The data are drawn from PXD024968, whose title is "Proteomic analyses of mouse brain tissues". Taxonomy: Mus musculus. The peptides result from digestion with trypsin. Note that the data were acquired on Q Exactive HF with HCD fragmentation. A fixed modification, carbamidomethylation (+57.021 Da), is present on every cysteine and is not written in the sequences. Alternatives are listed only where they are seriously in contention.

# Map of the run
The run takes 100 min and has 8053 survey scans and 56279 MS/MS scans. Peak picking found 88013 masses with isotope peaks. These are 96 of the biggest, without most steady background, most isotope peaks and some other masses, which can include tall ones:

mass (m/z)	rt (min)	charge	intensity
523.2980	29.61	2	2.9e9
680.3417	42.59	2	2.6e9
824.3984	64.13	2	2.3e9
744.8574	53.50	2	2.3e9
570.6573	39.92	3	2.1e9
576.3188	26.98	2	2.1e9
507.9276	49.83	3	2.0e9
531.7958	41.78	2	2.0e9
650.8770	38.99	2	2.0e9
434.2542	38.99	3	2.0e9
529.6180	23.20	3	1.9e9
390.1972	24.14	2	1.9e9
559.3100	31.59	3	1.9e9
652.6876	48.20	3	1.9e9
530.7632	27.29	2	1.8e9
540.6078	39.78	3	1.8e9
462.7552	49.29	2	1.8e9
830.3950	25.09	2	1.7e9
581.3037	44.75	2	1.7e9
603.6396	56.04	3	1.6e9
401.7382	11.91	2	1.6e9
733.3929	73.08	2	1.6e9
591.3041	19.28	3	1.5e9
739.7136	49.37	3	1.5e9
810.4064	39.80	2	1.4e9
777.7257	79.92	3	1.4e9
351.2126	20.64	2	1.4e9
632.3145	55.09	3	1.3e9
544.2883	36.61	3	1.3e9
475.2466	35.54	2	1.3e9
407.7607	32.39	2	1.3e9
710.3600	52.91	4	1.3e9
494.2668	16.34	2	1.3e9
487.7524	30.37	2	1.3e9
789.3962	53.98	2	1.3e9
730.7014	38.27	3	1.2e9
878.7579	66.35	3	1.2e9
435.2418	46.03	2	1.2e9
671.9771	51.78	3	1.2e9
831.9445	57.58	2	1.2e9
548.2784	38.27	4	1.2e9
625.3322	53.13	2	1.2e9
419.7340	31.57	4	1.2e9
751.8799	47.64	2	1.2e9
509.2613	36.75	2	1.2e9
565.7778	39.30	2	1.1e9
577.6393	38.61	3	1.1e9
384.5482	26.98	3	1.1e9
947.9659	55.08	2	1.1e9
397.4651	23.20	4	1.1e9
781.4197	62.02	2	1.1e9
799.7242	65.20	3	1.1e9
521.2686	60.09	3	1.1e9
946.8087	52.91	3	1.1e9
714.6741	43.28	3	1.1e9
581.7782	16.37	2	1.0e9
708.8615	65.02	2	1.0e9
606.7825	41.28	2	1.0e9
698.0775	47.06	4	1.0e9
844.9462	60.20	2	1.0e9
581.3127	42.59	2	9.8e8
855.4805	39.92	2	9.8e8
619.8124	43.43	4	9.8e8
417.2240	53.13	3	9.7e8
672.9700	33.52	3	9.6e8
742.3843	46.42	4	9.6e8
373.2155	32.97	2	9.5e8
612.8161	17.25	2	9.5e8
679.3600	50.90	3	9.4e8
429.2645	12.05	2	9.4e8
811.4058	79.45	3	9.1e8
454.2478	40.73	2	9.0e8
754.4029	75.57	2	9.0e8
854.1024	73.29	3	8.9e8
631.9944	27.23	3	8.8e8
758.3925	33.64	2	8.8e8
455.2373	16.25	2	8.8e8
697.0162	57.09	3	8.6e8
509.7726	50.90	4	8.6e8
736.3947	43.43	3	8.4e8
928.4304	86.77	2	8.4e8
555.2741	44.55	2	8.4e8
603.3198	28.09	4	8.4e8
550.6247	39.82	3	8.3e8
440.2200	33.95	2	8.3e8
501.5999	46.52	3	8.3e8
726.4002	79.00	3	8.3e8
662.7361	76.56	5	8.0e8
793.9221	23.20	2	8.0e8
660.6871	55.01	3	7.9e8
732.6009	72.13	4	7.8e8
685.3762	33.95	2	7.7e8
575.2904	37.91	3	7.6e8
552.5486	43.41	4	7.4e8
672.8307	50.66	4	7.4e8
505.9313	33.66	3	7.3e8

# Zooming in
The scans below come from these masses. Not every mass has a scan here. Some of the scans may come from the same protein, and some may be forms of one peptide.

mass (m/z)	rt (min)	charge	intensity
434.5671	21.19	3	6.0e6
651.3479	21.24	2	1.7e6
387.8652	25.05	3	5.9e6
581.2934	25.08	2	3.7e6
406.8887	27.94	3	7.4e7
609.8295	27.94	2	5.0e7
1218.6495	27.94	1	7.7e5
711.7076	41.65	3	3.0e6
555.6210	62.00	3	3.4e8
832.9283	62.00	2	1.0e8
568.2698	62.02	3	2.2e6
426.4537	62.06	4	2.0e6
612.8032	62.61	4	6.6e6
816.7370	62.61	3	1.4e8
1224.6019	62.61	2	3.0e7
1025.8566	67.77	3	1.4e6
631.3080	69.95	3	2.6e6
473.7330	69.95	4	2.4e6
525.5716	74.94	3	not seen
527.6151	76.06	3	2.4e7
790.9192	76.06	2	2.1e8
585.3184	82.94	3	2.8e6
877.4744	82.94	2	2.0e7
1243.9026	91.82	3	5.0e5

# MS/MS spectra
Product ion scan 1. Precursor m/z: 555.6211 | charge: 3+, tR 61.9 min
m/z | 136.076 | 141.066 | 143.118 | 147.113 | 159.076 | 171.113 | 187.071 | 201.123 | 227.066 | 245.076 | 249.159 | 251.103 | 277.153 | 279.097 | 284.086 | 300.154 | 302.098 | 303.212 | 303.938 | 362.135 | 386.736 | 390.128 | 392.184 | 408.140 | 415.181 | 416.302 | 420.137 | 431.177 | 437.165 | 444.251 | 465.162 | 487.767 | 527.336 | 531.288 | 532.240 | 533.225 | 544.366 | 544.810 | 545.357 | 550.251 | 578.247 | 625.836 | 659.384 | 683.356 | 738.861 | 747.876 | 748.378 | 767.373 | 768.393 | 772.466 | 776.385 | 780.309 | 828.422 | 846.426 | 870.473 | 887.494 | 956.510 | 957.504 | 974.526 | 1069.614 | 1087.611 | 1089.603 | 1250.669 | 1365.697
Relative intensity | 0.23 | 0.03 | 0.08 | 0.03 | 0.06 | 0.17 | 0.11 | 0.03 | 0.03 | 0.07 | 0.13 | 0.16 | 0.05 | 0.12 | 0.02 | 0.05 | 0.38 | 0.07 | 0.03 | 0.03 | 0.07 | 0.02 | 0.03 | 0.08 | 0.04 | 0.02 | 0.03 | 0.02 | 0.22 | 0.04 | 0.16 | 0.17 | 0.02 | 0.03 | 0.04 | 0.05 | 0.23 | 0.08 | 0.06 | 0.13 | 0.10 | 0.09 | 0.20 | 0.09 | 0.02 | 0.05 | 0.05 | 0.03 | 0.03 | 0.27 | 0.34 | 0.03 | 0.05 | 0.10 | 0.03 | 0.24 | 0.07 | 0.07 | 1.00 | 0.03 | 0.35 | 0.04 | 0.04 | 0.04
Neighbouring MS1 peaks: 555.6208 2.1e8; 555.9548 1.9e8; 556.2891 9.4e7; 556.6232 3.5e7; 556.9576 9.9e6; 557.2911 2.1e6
Marked peaks: {"y1+": 147.11, "y2+": 303.21, "y3+": 416.30, "y5+": 659.38, "y6+": 772.47, "y6++": 386.74, "y7+": 887.49, "y7++": 444.25, "y8+": 974.53, "y8++": 487.77, "y9+": 1087.61, "y10+": 1250.67, "y10++": 625.84, "y11+": 1365.70, "y11++": 683.36, "y12++": 747.88, "y13++": 776.39, "b2+": 171.11, "b3+": 300.15, "b4+": 415.18, "b5+": 578.25, "y4-NH3+": 527.34, "y7-NH3+": 870.47, "y8-H2O+": 956.51, "y8-NH3+": 957.50, "y12-H2O++": 738.86, "y13-H2O++": 767.37, "a2+": 143.12, "a5+": 550.25, "internal-GE-CO": 159.08, "internal-GE": 187.07, "internal-IS": 201.12, "internal-ED-H2O": 227.07, "internal-ED": 245.08, "internal-YI-CO": 249.16, "internal-DY-CO": 251.10, "internal-YI": 277.15, "internal-DY": 279.10, "internal-GED-H2O": 284.09, "internal-GED": 302.10, "internal-EDY-H2O": 390.13, "internal-DYI": 392.18, "internal-EDY": 408.14, "internal-SDLD": 431.18, "internal-GEDY": 465.16, "immonium Y": 136.08, "y12++ isotope": 748.38}
Peptide call: IGEDYISDLDQLRK (99%)

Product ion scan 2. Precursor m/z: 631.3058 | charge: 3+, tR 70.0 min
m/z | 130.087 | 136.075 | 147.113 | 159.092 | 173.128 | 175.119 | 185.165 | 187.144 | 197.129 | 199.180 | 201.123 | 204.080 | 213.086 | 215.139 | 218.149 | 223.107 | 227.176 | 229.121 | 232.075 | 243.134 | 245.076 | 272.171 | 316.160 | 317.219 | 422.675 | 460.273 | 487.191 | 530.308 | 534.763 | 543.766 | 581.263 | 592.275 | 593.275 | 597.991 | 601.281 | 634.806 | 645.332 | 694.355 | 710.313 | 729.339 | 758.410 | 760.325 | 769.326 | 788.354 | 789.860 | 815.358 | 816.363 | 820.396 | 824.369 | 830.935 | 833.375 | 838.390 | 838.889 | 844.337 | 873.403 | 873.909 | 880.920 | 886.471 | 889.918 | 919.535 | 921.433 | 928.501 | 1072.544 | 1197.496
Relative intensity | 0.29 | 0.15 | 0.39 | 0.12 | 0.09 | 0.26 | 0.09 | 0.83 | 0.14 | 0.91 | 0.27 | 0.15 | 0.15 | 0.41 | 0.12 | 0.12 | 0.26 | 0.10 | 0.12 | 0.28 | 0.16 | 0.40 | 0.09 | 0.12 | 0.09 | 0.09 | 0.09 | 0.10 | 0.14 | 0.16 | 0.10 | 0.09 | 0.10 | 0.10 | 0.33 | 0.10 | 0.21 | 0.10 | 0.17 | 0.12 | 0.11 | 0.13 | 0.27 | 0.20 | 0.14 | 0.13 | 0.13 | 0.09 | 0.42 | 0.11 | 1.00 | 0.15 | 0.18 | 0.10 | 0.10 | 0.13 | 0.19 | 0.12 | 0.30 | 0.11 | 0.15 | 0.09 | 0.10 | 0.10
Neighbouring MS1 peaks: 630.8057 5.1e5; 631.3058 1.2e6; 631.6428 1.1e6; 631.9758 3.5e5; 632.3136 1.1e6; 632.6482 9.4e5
Marked peaks: {"y1+": 147.11, "y2+": 218.15, "y3+": 317.22, "y8+": 919.54, "y8++": 460.27, "y10++": 601.28, "y13++": 789.86, "y14++": 833.38, "y15++": 889.92, "b2+": 227.18, "b7+": 844.34, "b13++": 788.35, "b15++": 873.40, "y1-NH3+": 130.09, "y2-NH3+": 201.12, "y10-H2O++": 592.28, "y14-H2O++": 824.37, "y15-H2O++": 880.92, "a2+": 199.18, "immonium Y": 136.08, "b15++ isotope": 873.91}
Peptide call: LLSYVDDEAFIRDVAK plus a calcium ion in place of two protons (+37.947 Da), site not determined (90%)

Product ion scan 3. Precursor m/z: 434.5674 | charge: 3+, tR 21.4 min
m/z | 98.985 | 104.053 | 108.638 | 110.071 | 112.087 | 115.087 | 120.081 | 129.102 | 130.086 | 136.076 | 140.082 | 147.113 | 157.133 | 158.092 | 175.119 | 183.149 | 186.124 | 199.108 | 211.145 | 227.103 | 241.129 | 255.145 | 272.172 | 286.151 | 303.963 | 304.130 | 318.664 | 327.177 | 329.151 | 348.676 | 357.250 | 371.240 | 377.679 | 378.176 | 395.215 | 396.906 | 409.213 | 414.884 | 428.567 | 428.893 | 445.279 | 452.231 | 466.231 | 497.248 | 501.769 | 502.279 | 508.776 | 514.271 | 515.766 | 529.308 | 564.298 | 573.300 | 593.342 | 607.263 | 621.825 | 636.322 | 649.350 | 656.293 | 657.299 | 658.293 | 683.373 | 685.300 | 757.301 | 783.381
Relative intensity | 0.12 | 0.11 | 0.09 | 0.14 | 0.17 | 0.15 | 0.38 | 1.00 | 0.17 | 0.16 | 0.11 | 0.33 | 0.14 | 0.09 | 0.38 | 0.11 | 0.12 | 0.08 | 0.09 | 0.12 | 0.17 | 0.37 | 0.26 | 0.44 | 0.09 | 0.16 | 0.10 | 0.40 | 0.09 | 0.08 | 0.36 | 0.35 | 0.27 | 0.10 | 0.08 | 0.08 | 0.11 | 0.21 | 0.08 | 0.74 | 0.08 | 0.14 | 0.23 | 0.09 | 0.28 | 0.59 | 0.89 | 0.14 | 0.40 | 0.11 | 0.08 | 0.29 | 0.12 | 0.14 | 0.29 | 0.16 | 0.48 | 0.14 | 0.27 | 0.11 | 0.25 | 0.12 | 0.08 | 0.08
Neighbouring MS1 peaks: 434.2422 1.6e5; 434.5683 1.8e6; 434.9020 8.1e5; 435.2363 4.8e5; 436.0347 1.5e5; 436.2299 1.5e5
Marked peaks: {"y1+": 175.12, "y2+": 272.17, "y3+": 371.24, "y3++": 186.12, "y4+": 502.28, "y5+": 649.35, "y8++": 508.78, "y9++": 573.30, "b2+": 286.15, "b4+": 497.25, "b5++": 327.18, "b7++": 466.23, "b8++": 515.77, "b9++": 564.30, "y1-NH3+": 158.09, "y2-NH3+": 255.15, "b5-NH3+": 636.32, "b5-NH3++": 318.66, "p-H2O+++": 428.57, "p-NH3+++": 428.89, "internal-EP-CO": 199.11, "internal-EP": 227.10, "immonium M": 104.05, "immonium R-NH3": 112.09, "immonium F": 120.08}
Peptide call: REPNRFMVPR (99%)

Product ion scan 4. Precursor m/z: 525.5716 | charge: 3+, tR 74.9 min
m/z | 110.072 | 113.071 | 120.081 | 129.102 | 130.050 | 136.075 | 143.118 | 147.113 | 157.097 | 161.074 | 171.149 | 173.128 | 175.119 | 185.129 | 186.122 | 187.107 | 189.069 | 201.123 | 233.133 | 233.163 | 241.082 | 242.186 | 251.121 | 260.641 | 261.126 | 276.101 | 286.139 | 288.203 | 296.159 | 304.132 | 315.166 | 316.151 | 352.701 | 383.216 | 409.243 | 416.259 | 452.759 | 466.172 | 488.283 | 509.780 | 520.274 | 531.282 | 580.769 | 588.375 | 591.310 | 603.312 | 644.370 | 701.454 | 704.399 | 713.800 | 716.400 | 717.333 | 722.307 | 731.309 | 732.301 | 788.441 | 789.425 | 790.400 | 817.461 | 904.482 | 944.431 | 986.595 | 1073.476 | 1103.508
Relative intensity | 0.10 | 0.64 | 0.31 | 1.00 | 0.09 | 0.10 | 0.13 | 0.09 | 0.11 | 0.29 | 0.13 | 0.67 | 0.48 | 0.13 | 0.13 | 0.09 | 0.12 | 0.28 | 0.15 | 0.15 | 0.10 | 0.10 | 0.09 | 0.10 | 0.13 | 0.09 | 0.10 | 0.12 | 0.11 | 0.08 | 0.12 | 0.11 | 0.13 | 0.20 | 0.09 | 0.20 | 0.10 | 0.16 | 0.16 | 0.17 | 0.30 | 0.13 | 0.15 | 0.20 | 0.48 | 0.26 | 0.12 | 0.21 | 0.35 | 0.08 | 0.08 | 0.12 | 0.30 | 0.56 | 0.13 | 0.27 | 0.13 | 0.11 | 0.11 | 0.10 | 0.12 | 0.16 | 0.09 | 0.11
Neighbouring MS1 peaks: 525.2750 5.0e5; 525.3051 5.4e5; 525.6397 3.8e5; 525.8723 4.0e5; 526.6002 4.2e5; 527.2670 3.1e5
Marked peaks: {"y1+": 175.12, "y2+": 288.20, "y3+": 416.26, "y4+": 531.28, "y5+": 644.37, "y9++": 580.77, "y12++": 731.31, "y12-H2O++": 722.31, "a2+": 143.12, "immonium Y": 136.08}
Peptide call: IGEDYISDLDQLR with a calcium ion in place of two protons (+37.947 Da); the site is not settled (90%)

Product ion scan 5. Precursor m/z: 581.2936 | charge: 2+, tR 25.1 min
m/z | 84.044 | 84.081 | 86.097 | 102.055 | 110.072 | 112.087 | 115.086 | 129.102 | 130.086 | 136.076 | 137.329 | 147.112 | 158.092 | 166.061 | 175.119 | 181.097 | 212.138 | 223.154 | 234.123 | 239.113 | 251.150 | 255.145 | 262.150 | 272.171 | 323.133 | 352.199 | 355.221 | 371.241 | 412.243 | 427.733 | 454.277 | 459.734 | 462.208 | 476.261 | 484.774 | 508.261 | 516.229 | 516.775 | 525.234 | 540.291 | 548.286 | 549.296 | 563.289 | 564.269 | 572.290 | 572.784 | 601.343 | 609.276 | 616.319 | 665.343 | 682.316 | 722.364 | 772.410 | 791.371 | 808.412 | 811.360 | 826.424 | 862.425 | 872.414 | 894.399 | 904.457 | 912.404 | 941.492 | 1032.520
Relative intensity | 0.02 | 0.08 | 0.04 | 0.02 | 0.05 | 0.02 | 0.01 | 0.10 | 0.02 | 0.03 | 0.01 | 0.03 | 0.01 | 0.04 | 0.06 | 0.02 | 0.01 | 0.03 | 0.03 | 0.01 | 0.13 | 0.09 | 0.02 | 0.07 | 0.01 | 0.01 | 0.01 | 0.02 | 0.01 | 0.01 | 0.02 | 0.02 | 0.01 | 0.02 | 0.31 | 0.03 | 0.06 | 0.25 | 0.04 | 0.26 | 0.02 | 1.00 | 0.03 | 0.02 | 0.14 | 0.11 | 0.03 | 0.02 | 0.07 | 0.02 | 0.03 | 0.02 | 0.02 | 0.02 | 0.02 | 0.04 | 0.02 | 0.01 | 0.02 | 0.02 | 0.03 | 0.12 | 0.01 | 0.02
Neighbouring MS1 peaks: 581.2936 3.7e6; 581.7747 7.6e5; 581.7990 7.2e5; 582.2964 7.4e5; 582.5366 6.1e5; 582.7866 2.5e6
Compared with scan 3, this peptide measures about 140.11 Da lighter. Shared peaks include scan 3's y1+, y2+ and y3+.
Marked peaks: {"y1+": 175.12, "y2+": 272.17, "y3+": 371.24, "y5+": 665.34, "y8++": 516.78, "y1-NH3+": 158.09, "y2-NH3+": 255.15, "y4-CH4SO+": 454.28, "y5-CH4SO+": 601.34, "y7-NH3++": 459.73, "y8-CH4SO++": 484.77, "y8-NH3++": 508.26, "b3-H2O+": 323.13, "b7-CH4SO+": 826.42, "b7-H2O+": 872.41, "a1+": 102.06, "p-CH4SO++": 549.30, "p-H2O++": 572.29, "p-NH3++": 572.78, "immonium E-H2O": 84.04, "immonium R-NH3": 112.09}
Peptide call: EPNRFM[+15.9949]VPR (99%)

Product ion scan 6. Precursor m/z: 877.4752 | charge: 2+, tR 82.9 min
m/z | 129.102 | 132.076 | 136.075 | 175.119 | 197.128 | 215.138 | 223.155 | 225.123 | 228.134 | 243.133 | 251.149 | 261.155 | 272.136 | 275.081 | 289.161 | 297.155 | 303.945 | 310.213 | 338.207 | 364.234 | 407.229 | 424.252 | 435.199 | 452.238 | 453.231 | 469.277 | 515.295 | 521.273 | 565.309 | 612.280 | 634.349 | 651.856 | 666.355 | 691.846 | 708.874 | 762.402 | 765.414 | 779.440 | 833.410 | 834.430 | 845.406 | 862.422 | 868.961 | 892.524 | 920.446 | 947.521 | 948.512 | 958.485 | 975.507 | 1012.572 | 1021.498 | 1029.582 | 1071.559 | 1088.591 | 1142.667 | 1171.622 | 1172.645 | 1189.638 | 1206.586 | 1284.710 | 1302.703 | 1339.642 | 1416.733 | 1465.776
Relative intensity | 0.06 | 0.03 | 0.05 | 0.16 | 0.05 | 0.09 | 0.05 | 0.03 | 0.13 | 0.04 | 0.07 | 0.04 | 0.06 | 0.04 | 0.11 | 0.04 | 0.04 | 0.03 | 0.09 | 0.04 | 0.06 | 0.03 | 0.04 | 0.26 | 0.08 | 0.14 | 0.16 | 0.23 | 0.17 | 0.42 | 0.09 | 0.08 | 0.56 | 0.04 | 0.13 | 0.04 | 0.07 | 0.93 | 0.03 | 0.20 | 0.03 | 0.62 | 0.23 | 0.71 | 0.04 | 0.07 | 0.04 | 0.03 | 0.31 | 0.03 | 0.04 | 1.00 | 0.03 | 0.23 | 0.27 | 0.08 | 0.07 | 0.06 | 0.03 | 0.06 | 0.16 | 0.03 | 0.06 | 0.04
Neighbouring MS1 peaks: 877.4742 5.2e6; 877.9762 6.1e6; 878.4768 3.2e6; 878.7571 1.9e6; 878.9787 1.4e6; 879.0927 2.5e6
Marked peaks: {"y1+": 175.12, "y2+": 289.16, "y4+": 565.31, "y5+": 666.36, "y6+": 779.44, "y7+": 892.52, "y8+": 1029.58, "y8++": 515.30, "y9+": 1142.67, "y11+": 1416.73, "y11++": 708.87, "y12++": 765.41, "b2+": 225.12, "b3+": 338.21, "b5+": 612.28, "b7+": 862.42, "b8+": 975.51, "b9+": 1088.59, "b10+": 1189.64, "b12+": 1465.78, "y2-NH3+": 272.14, "y3-NH3+": 435.20, "b8-NH3+": 958.49, "b9-NH3+": 1071.56, "b10-H2O+": 1171.62, "b11-H2O+": 1284.71, "a2+": 197.13, "a3+": 310.21, "a7+": 834.43, "p-NH3++": 868.96, "internal-IT": 215.14, "internal-LH-CO": 223.16, "internal-LN": 228.13, "internal-LH": 251.15, "internal-NC": 275.08, "internal-LHI": 364.23, "immonium Y": 136.08}
Peptide call: [-17.0265]-QLLNCLHIITLYNR (99%)

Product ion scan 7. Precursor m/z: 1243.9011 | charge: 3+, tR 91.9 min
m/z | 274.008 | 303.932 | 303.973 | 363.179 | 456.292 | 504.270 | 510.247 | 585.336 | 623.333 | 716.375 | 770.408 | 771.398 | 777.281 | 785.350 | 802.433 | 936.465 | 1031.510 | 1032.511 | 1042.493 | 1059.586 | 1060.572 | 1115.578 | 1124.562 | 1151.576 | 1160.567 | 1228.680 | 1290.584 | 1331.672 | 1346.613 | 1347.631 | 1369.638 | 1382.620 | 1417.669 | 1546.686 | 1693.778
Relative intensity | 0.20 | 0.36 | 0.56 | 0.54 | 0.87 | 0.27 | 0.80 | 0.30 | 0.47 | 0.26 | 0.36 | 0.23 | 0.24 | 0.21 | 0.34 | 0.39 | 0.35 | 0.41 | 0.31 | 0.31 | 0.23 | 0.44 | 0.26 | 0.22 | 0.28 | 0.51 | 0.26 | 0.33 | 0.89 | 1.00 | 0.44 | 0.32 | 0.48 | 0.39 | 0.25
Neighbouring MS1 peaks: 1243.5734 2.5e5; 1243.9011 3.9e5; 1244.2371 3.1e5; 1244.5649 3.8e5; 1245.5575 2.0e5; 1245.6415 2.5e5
Marked peaks: {"y3+": 363.18, "y4+": 510.25, "y5+": 623.33, "y6+": 770.41, "y8+": 1031.51, "y9+": 1160.57, "y11+": 1346.61, "y12+": 1417.67, "y13+": 1546.69, "b13-H2O+": 1347.63, "y8+ isotope": 1032.51}
Peptide call: FMLNGALTIGTMDGANVEM[+15.9949]AEEAGEENFFIFGMR selected as M+1 (35%) or FMLNGALTIGTM[+15.9949]DGANVEMAEEAGEENFFIFGMR selected as M+1 (25%) or FM[+15.9949]LNGALTIGTMDGANVEMAEEAGEENFFIFGMR selected as M+1 (20%) or FM[+15.9949]LN[+0.9840]GALTIGTMDGANVEMAEEAGEENFFIFGMR (5%)

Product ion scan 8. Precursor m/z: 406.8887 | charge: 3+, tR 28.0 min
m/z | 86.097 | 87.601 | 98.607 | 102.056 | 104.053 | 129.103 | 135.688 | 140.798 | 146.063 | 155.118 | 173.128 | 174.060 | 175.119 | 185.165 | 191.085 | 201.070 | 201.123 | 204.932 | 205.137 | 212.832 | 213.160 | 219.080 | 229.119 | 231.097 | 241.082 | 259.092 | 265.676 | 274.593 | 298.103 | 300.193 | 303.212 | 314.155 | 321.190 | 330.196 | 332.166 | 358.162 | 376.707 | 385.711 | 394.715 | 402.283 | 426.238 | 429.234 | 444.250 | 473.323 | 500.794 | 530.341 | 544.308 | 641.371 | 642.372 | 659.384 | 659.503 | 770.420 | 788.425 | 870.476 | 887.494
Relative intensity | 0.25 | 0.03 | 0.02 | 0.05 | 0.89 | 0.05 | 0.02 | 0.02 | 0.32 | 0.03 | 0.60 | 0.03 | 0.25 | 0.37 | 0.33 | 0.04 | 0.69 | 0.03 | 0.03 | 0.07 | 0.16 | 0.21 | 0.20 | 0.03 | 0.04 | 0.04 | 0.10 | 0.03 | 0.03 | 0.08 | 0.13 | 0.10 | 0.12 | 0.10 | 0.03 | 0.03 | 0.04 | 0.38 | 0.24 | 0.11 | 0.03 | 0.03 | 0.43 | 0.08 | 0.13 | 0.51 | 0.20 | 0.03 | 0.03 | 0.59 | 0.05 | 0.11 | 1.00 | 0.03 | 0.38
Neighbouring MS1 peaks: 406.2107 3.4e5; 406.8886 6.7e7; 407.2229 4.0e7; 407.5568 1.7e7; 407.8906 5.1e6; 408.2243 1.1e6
Marked peaks: {"y1+": 175.12, "y2+": 303.21, "y3+": 402.28, "y4+": 473.32, "y5+": 530.34, "y5++": 265.68, "y6+": 659.38, "y6++": 330.20, "y7+": 788.43, "y7++": 394.72, "y8+": 887.49, "y8++": 444.25, "y9++": 500.79, "y10++": 544.31, "b2+": 219.08, "b3+": 332.17, "y6-H2O+": 641.37, "y6-H2O++": 321.19, "y7-H2O+": 770.42, "y7-H2O++": 385.71, "y8-NH3+": 870.48, "b2-H2O+": 201.07, "b3-H2O+": 314.16, "a2+": 191.09, "internal-SL-CO": 173.13, "internal-LV-CO": 185.17, "internal-SL": 201.12, "internal-LV": 213.16, "internal-VE": 229.12, "internal-EE-CO": 231.10, "internal-EE-H2O": 241.08, "internal-EE": 259.09, "internal-SLV": 300.19, "internal-VEE": 358.16, "internal-SLVE": 429.23, "immonium L/I": 86.10, "immonium E": 102.06, "immonium M": 104.05}
Peptide call: MSLVEEGAVKR (99%)

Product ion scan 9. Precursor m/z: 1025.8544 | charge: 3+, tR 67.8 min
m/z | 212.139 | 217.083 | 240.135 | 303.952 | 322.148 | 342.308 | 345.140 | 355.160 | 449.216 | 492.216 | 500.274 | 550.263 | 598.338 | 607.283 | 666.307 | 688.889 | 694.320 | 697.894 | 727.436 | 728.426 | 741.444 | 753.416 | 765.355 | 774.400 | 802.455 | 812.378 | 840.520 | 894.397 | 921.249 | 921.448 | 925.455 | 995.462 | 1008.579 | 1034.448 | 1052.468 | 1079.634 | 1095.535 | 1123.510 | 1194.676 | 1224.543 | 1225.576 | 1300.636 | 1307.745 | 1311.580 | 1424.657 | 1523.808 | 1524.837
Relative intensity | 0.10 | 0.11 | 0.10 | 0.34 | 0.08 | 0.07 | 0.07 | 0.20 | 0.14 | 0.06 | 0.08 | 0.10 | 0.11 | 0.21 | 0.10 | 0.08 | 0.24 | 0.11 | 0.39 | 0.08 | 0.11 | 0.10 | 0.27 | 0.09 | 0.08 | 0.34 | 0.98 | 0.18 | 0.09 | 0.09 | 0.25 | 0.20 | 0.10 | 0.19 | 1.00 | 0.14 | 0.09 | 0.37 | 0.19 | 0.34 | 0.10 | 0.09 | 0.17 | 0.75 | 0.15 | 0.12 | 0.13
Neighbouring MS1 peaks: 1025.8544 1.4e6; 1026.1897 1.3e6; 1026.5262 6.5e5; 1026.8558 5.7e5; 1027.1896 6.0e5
Marked peaks: {"y4+": 449.22, "y5+": 550.26, "y6+": 607.28, "y7+": 694.32, "y8+": 765.36, "y9+": 894.40, "y10+": 995.46, "y11+": 1052.47, "y12+": 1123.51, "y13+": 1224.54, "y14+": 1311.58, "y15+": 1424.66, "b5+": 500.27, "b7+": 727.44, "b8+": 840.52, "b11+": 1079.63, "b12+": 1194.68, "b13+": 1307.75, "b14++": 697.89, "b15+": 1523.81, "y11-H2O+": 1034.45, "b14-H2O++": 688.89, "b15-H2O++": 753.42, "internal-SE": 217.08, "internal-PAA": 240.14, "internal-SEQ": 345.14, "internal-PAAD": 355.16}
Peptide call: VSLAEKVIPAADLSEQISTAGTEASGTGNMK (99%)

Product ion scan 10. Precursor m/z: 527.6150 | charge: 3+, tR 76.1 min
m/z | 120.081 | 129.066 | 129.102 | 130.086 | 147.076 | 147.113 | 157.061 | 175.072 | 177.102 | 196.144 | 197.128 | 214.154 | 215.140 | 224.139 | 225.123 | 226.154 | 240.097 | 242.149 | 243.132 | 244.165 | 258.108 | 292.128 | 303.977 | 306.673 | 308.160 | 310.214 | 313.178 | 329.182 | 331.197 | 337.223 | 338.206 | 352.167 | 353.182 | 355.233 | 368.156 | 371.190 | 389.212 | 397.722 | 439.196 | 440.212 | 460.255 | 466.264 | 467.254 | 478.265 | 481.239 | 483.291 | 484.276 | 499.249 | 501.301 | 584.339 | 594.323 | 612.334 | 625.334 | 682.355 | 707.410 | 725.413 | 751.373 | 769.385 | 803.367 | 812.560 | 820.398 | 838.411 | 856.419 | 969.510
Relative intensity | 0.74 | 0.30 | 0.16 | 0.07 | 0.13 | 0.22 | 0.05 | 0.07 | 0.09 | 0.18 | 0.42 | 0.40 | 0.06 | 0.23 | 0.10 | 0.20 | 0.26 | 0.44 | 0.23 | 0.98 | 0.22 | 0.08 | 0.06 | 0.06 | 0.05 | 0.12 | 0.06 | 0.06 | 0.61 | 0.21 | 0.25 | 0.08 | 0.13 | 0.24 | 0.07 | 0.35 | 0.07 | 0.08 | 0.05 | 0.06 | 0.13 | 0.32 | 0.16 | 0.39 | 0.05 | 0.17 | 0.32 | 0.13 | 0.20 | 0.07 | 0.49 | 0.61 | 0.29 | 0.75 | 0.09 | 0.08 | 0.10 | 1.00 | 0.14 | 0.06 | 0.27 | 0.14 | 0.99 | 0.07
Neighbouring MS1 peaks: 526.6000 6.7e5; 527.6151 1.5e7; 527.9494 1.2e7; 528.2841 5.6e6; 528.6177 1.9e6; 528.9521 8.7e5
Marked peaks: {"y1+": 147.11, "y2+": 244.17, "y3+": 331.20, "y4+": 478.27, "y5+": 625.33, "y6+": 682.36, "y7+": 769.39, "y8+": 856.42, "y9+": 969.51, "b2+": 242.15, "b3+": 355.23, "b4+": 484.28, "b5+": 612.33, "b6+": 725.41, "y1-H2O+": 129.10, "y1-NH3+": 130.09, "y2-H2O+": 226.15, "y4-H2O+": 460.26, "y7-H2O+": 751.37, "y8-H2O+": 838.41, "b2-H2O+": 224.14, "b2-NH3+": 225.12, "b3-H2O+": 337.22, "b3-NH3+": 338.21, "b4-H2O+": 466.26, "b4-NH3+": 467.25, "b5-H2O+": 594.32, "b6-H2O+": 707.41, "a2+": 214.15, "a5+": 584.34, "internal-SS-CO": 147.08, "internal-SS-H2O": 157.06, "internal-SS": 175.07, "internal-IE-CO": 215.14, "internal-EQ-H2O": 240.10, "internal-IE": 243.13, "internal-EQ": 258.11, "internal-SGF": 292.13, "internal-QLS": 329.18, "internal-GFF": 352.17, "internal-IEQ-H2O": 353.18, "internal-IEQ": 371.19, "internal-SGFF": 439.20, "immonium F": 120.08}
Peptide call: QIIEQLSSGFFSPK (99%)

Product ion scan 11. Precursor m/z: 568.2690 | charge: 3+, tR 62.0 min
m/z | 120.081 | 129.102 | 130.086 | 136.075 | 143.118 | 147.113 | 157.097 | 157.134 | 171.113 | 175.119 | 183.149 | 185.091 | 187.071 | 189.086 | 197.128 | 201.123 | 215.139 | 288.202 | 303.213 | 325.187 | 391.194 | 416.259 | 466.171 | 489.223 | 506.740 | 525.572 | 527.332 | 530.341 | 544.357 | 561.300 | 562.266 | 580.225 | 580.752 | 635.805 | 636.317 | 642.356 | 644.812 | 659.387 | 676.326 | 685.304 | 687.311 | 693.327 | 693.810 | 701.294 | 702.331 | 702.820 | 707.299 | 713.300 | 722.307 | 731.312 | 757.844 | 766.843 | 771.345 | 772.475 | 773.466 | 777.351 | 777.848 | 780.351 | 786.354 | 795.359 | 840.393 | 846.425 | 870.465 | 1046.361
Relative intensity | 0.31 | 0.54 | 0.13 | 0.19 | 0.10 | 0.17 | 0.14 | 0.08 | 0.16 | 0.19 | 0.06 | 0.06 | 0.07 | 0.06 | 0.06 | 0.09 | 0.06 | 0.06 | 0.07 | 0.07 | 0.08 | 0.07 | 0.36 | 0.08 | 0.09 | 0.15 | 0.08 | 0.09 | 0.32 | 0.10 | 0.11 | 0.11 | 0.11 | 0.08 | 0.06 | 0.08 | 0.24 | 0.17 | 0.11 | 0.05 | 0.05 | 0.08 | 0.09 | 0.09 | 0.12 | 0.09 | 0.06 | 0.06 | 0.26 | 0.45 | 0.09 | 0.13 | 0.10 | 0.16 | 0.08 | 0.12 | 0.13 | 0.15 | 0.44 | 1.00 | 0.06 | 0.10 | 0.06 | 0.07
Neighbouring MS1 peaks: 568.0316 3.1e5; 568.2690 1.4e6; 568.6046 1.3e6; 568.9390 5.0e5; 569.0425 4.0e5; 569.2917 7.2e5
Compared with scan 1, the neutral mass is about 37.94 Da heavier. Shared peaks include scan 1's b2+, y1+, y2+, y5+ and y6+. Moved by the same mass, divided by the ion's charge: scan 1's y8++ to 506.74, y10++ to 644.81, y11++ to 702.33, y12++ to 766.84, y13++ to 795.36.
Marked peaks: {"y1+": 147.11, "y2+": 303.21, "y4+": 544.36, "y5+": 659.39, "y6+": 772.48, "y8++": 506.74, "y10++": 644.81, "y11++": 702.33, "y12++": 766.84, "y13++": 795.36, "b2+": 171.11, "y1-H2O+": 129.10, "y1-NH3+": 130.09, "y4-NH3+": 527.33, "y5-NH3+": 642.36, "y10-H2O++": 635.81, "y11-H2O++": 693.33, "y11-NH3++": 693.81, "y12-H2O++": 757.84, "y13-H2O++": 786.35, "a2+": 143.12, "p-H2O+++": 562.27, "internal-GE": 187.07, "internal-IS": 201.12, "immonium Y": 136.08}
Peptide call: IGEDYISDLDQLRK + a calcium ion in place of two protons (+37.947 Da) (site open) (90%)

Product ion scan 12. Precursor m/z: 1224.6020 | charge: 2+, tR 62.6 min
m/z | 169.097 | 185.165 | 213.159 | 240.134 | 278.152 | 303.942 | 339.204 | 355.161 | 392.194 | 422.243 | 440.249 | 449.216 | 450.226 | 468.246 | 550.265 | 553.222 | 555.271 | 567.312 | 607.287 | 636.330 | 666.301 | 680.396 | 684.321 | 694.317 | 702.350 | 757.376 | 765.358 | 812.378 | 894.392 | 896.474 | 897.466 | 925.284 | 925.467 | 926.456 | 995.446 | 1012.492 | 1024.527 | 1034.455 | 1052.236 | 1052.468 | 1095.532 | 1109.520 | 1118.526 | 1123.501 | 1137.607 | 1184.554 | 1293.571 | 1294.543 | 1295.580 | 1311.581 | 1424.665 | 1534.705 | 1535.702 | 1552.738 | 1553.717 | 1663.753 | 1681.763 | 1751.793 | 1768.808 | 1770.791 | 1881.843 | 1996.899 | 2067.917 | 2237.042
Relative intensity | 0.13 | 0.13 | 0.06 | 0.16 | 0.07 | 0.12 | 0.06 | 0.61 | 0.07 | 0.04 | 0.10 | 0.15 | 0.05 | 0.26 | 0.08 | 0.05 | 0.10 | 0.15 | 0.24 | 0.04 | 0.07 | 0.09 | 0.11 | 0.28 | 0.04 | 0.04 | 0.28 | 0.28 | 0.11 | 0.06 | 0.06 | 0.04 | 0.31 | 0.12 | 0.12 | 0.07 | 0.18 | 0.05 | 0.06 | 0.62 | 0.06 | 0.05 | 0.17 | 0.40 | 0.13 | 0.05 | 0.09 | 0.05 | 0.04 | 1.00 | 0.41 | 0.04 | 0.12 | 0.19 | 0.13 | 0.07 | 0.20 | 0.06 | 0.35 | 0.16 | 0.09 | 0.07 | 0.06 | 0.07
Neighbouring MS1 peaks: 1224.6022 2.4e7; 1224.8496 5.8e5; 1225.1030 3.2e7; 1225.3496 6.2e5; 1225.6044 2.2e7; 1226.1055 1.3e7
Against scan 9, this peptide measures about 627.35 Da lighter. The peaks in common include scan 9's y7+, y8+, y9+, y10+, y11+, y12+, y14+ and y15+. Shifted by that mass: that scan's b12+ to 567.31 (b6+ here), b13+ to 680.40 (b7+ here), b15+ to 896.47 (b9+ here).
Marked peaks: {"y2+": 278.15, "y3+": 392.19, "y4+": 449.22, "y5+": 550.27, "y6+": 607.29, "y7+": 694.32, "y8+": 765.36, "y9+": 894.39, "y10+": 995.45, "y11+": 1052.47, "y12+": 1123.50, "y14+": 1311.58, "y15+": 1424.67, "y16+": 1552.74, "y17+": 1681.76, "y18+": 1768.81, "y20+": 1996.90, "y21+": 2067.92, "y23++": 1118.53, "b2+": 213.16, "b6+": 567.31, "b7+": 680.40, "b9+": 896.47, "b10+": 1024.53, "b11+": 1137.61, "y11-H2O+": 1034.46, "y14-H2O+": 1293.57, "y14-NH3+": 1294.54, "y16-H2O+": 1534.71, "y16-NH3+": 1535.70, "y17-H2O+": 1663.75, "y18-NH3+": 1751.79, "y23-H2O++": 1109.52, "a2+": 185.17, "internal-PA": 169.10, "internal-PAA": 240.13, "internal-PAAD": 355.16, "internal-PAADL": 468.25}
Peptide call: VIPAADLSEQISTAGTEASGTGNMK (99%)

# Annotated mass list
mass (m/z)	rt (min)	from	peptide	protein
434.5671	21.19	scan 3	REPNRFMVPR	Pygm
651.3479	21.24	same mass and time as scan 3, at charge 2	REPNRFMVPR	Pygm
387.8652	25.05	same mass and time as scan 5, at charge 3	EPNRFM[+15.9949]VPR	Pygm
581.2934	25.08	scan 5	EPNRFM[+15.9949]VPR	Pygm
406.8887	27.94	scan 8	MSLVEEGAVKR	Pygm
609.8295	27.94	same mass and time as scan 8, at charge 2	MSLVEEGAVKR	Pygm
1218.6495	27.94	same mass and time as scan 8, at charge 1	MSLVEEGAVKR	Pygm
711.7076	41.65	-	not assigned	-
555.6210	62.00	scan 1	IGEDYISDLDQLRK	Pygm
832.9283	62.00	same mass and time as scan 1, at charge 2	IGEDYISDLDQLRK	Pygm
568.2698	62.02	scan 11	IGEDYISDLDQLRK plus a calcium ion in place of two protons (+37.947 Da), site not determined	Pygm
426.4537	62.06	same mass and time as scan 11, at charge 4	IGEDYISDLDQLRK and a calcium ion in place of two protons (+37.947 Da), position not fixed by the fragments	Pygm
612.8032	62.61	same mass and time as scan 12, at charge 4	VIPAADLSEQISTAGTEASGTGNMK	Pygm
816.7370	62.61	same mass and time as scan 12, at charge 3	VIPAADLSEQISTAGTEASGTGNMK	Pygm
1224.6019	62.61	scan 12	VIPAADLSEQISTAGTEASGTGNMK	Pygm
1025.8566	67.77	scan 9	VSLAEKVIPAADLSEQISTAGTEASGTGNMK	Pygm
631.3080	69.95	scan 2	LLSYVDDEAFIRDVAK with a calcium ion in place of two protons (+37.947 Da); the site is not settled	Pygm
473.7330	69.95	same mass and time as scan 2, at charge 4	LLSYVDDEAFIRDVAK and a calcium ion in place of two protons (+37.947 Da), position not fixed by the fragments	Pygm
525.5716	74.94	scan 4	IGEDYISDLDQLR with a calcium ion in place of two protons (+37.947 Da); the site is not settled	Pygm
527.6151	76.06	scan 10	QIIEQLSSGFFSPK	Pygm
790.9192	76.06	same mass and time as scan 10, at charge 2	QIIEQLSSGFFSPK	Pygm
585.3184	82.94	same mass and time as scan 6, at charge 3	[-17.0265]-QLLNCLHIITLYNR	Pygm (or a close relative)
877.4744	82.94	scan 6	[-17.0265]-QLLNCLHIITLYNR	Pygm (or a close relative)
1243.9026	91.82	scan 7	FMLNGALTIGTMDGANVEM[+15.9949]AEEAGEENFFIFGMR selected as M+1 (modification uncertain)	Pygm

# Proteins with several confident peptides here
- Scans 1, 2, 3, 4, 5, 6, 7, 8, 9, 10, 11 and 12: 11 peptides of Glycogen phosphorylase, muscle form (Pygm, Q9WUB3). These scans cover residues 429-439, 508-537, 577-590, 593-602, 651-715 and 741-754 of its 842 residues. 1 of the peptides could also come from a close relative.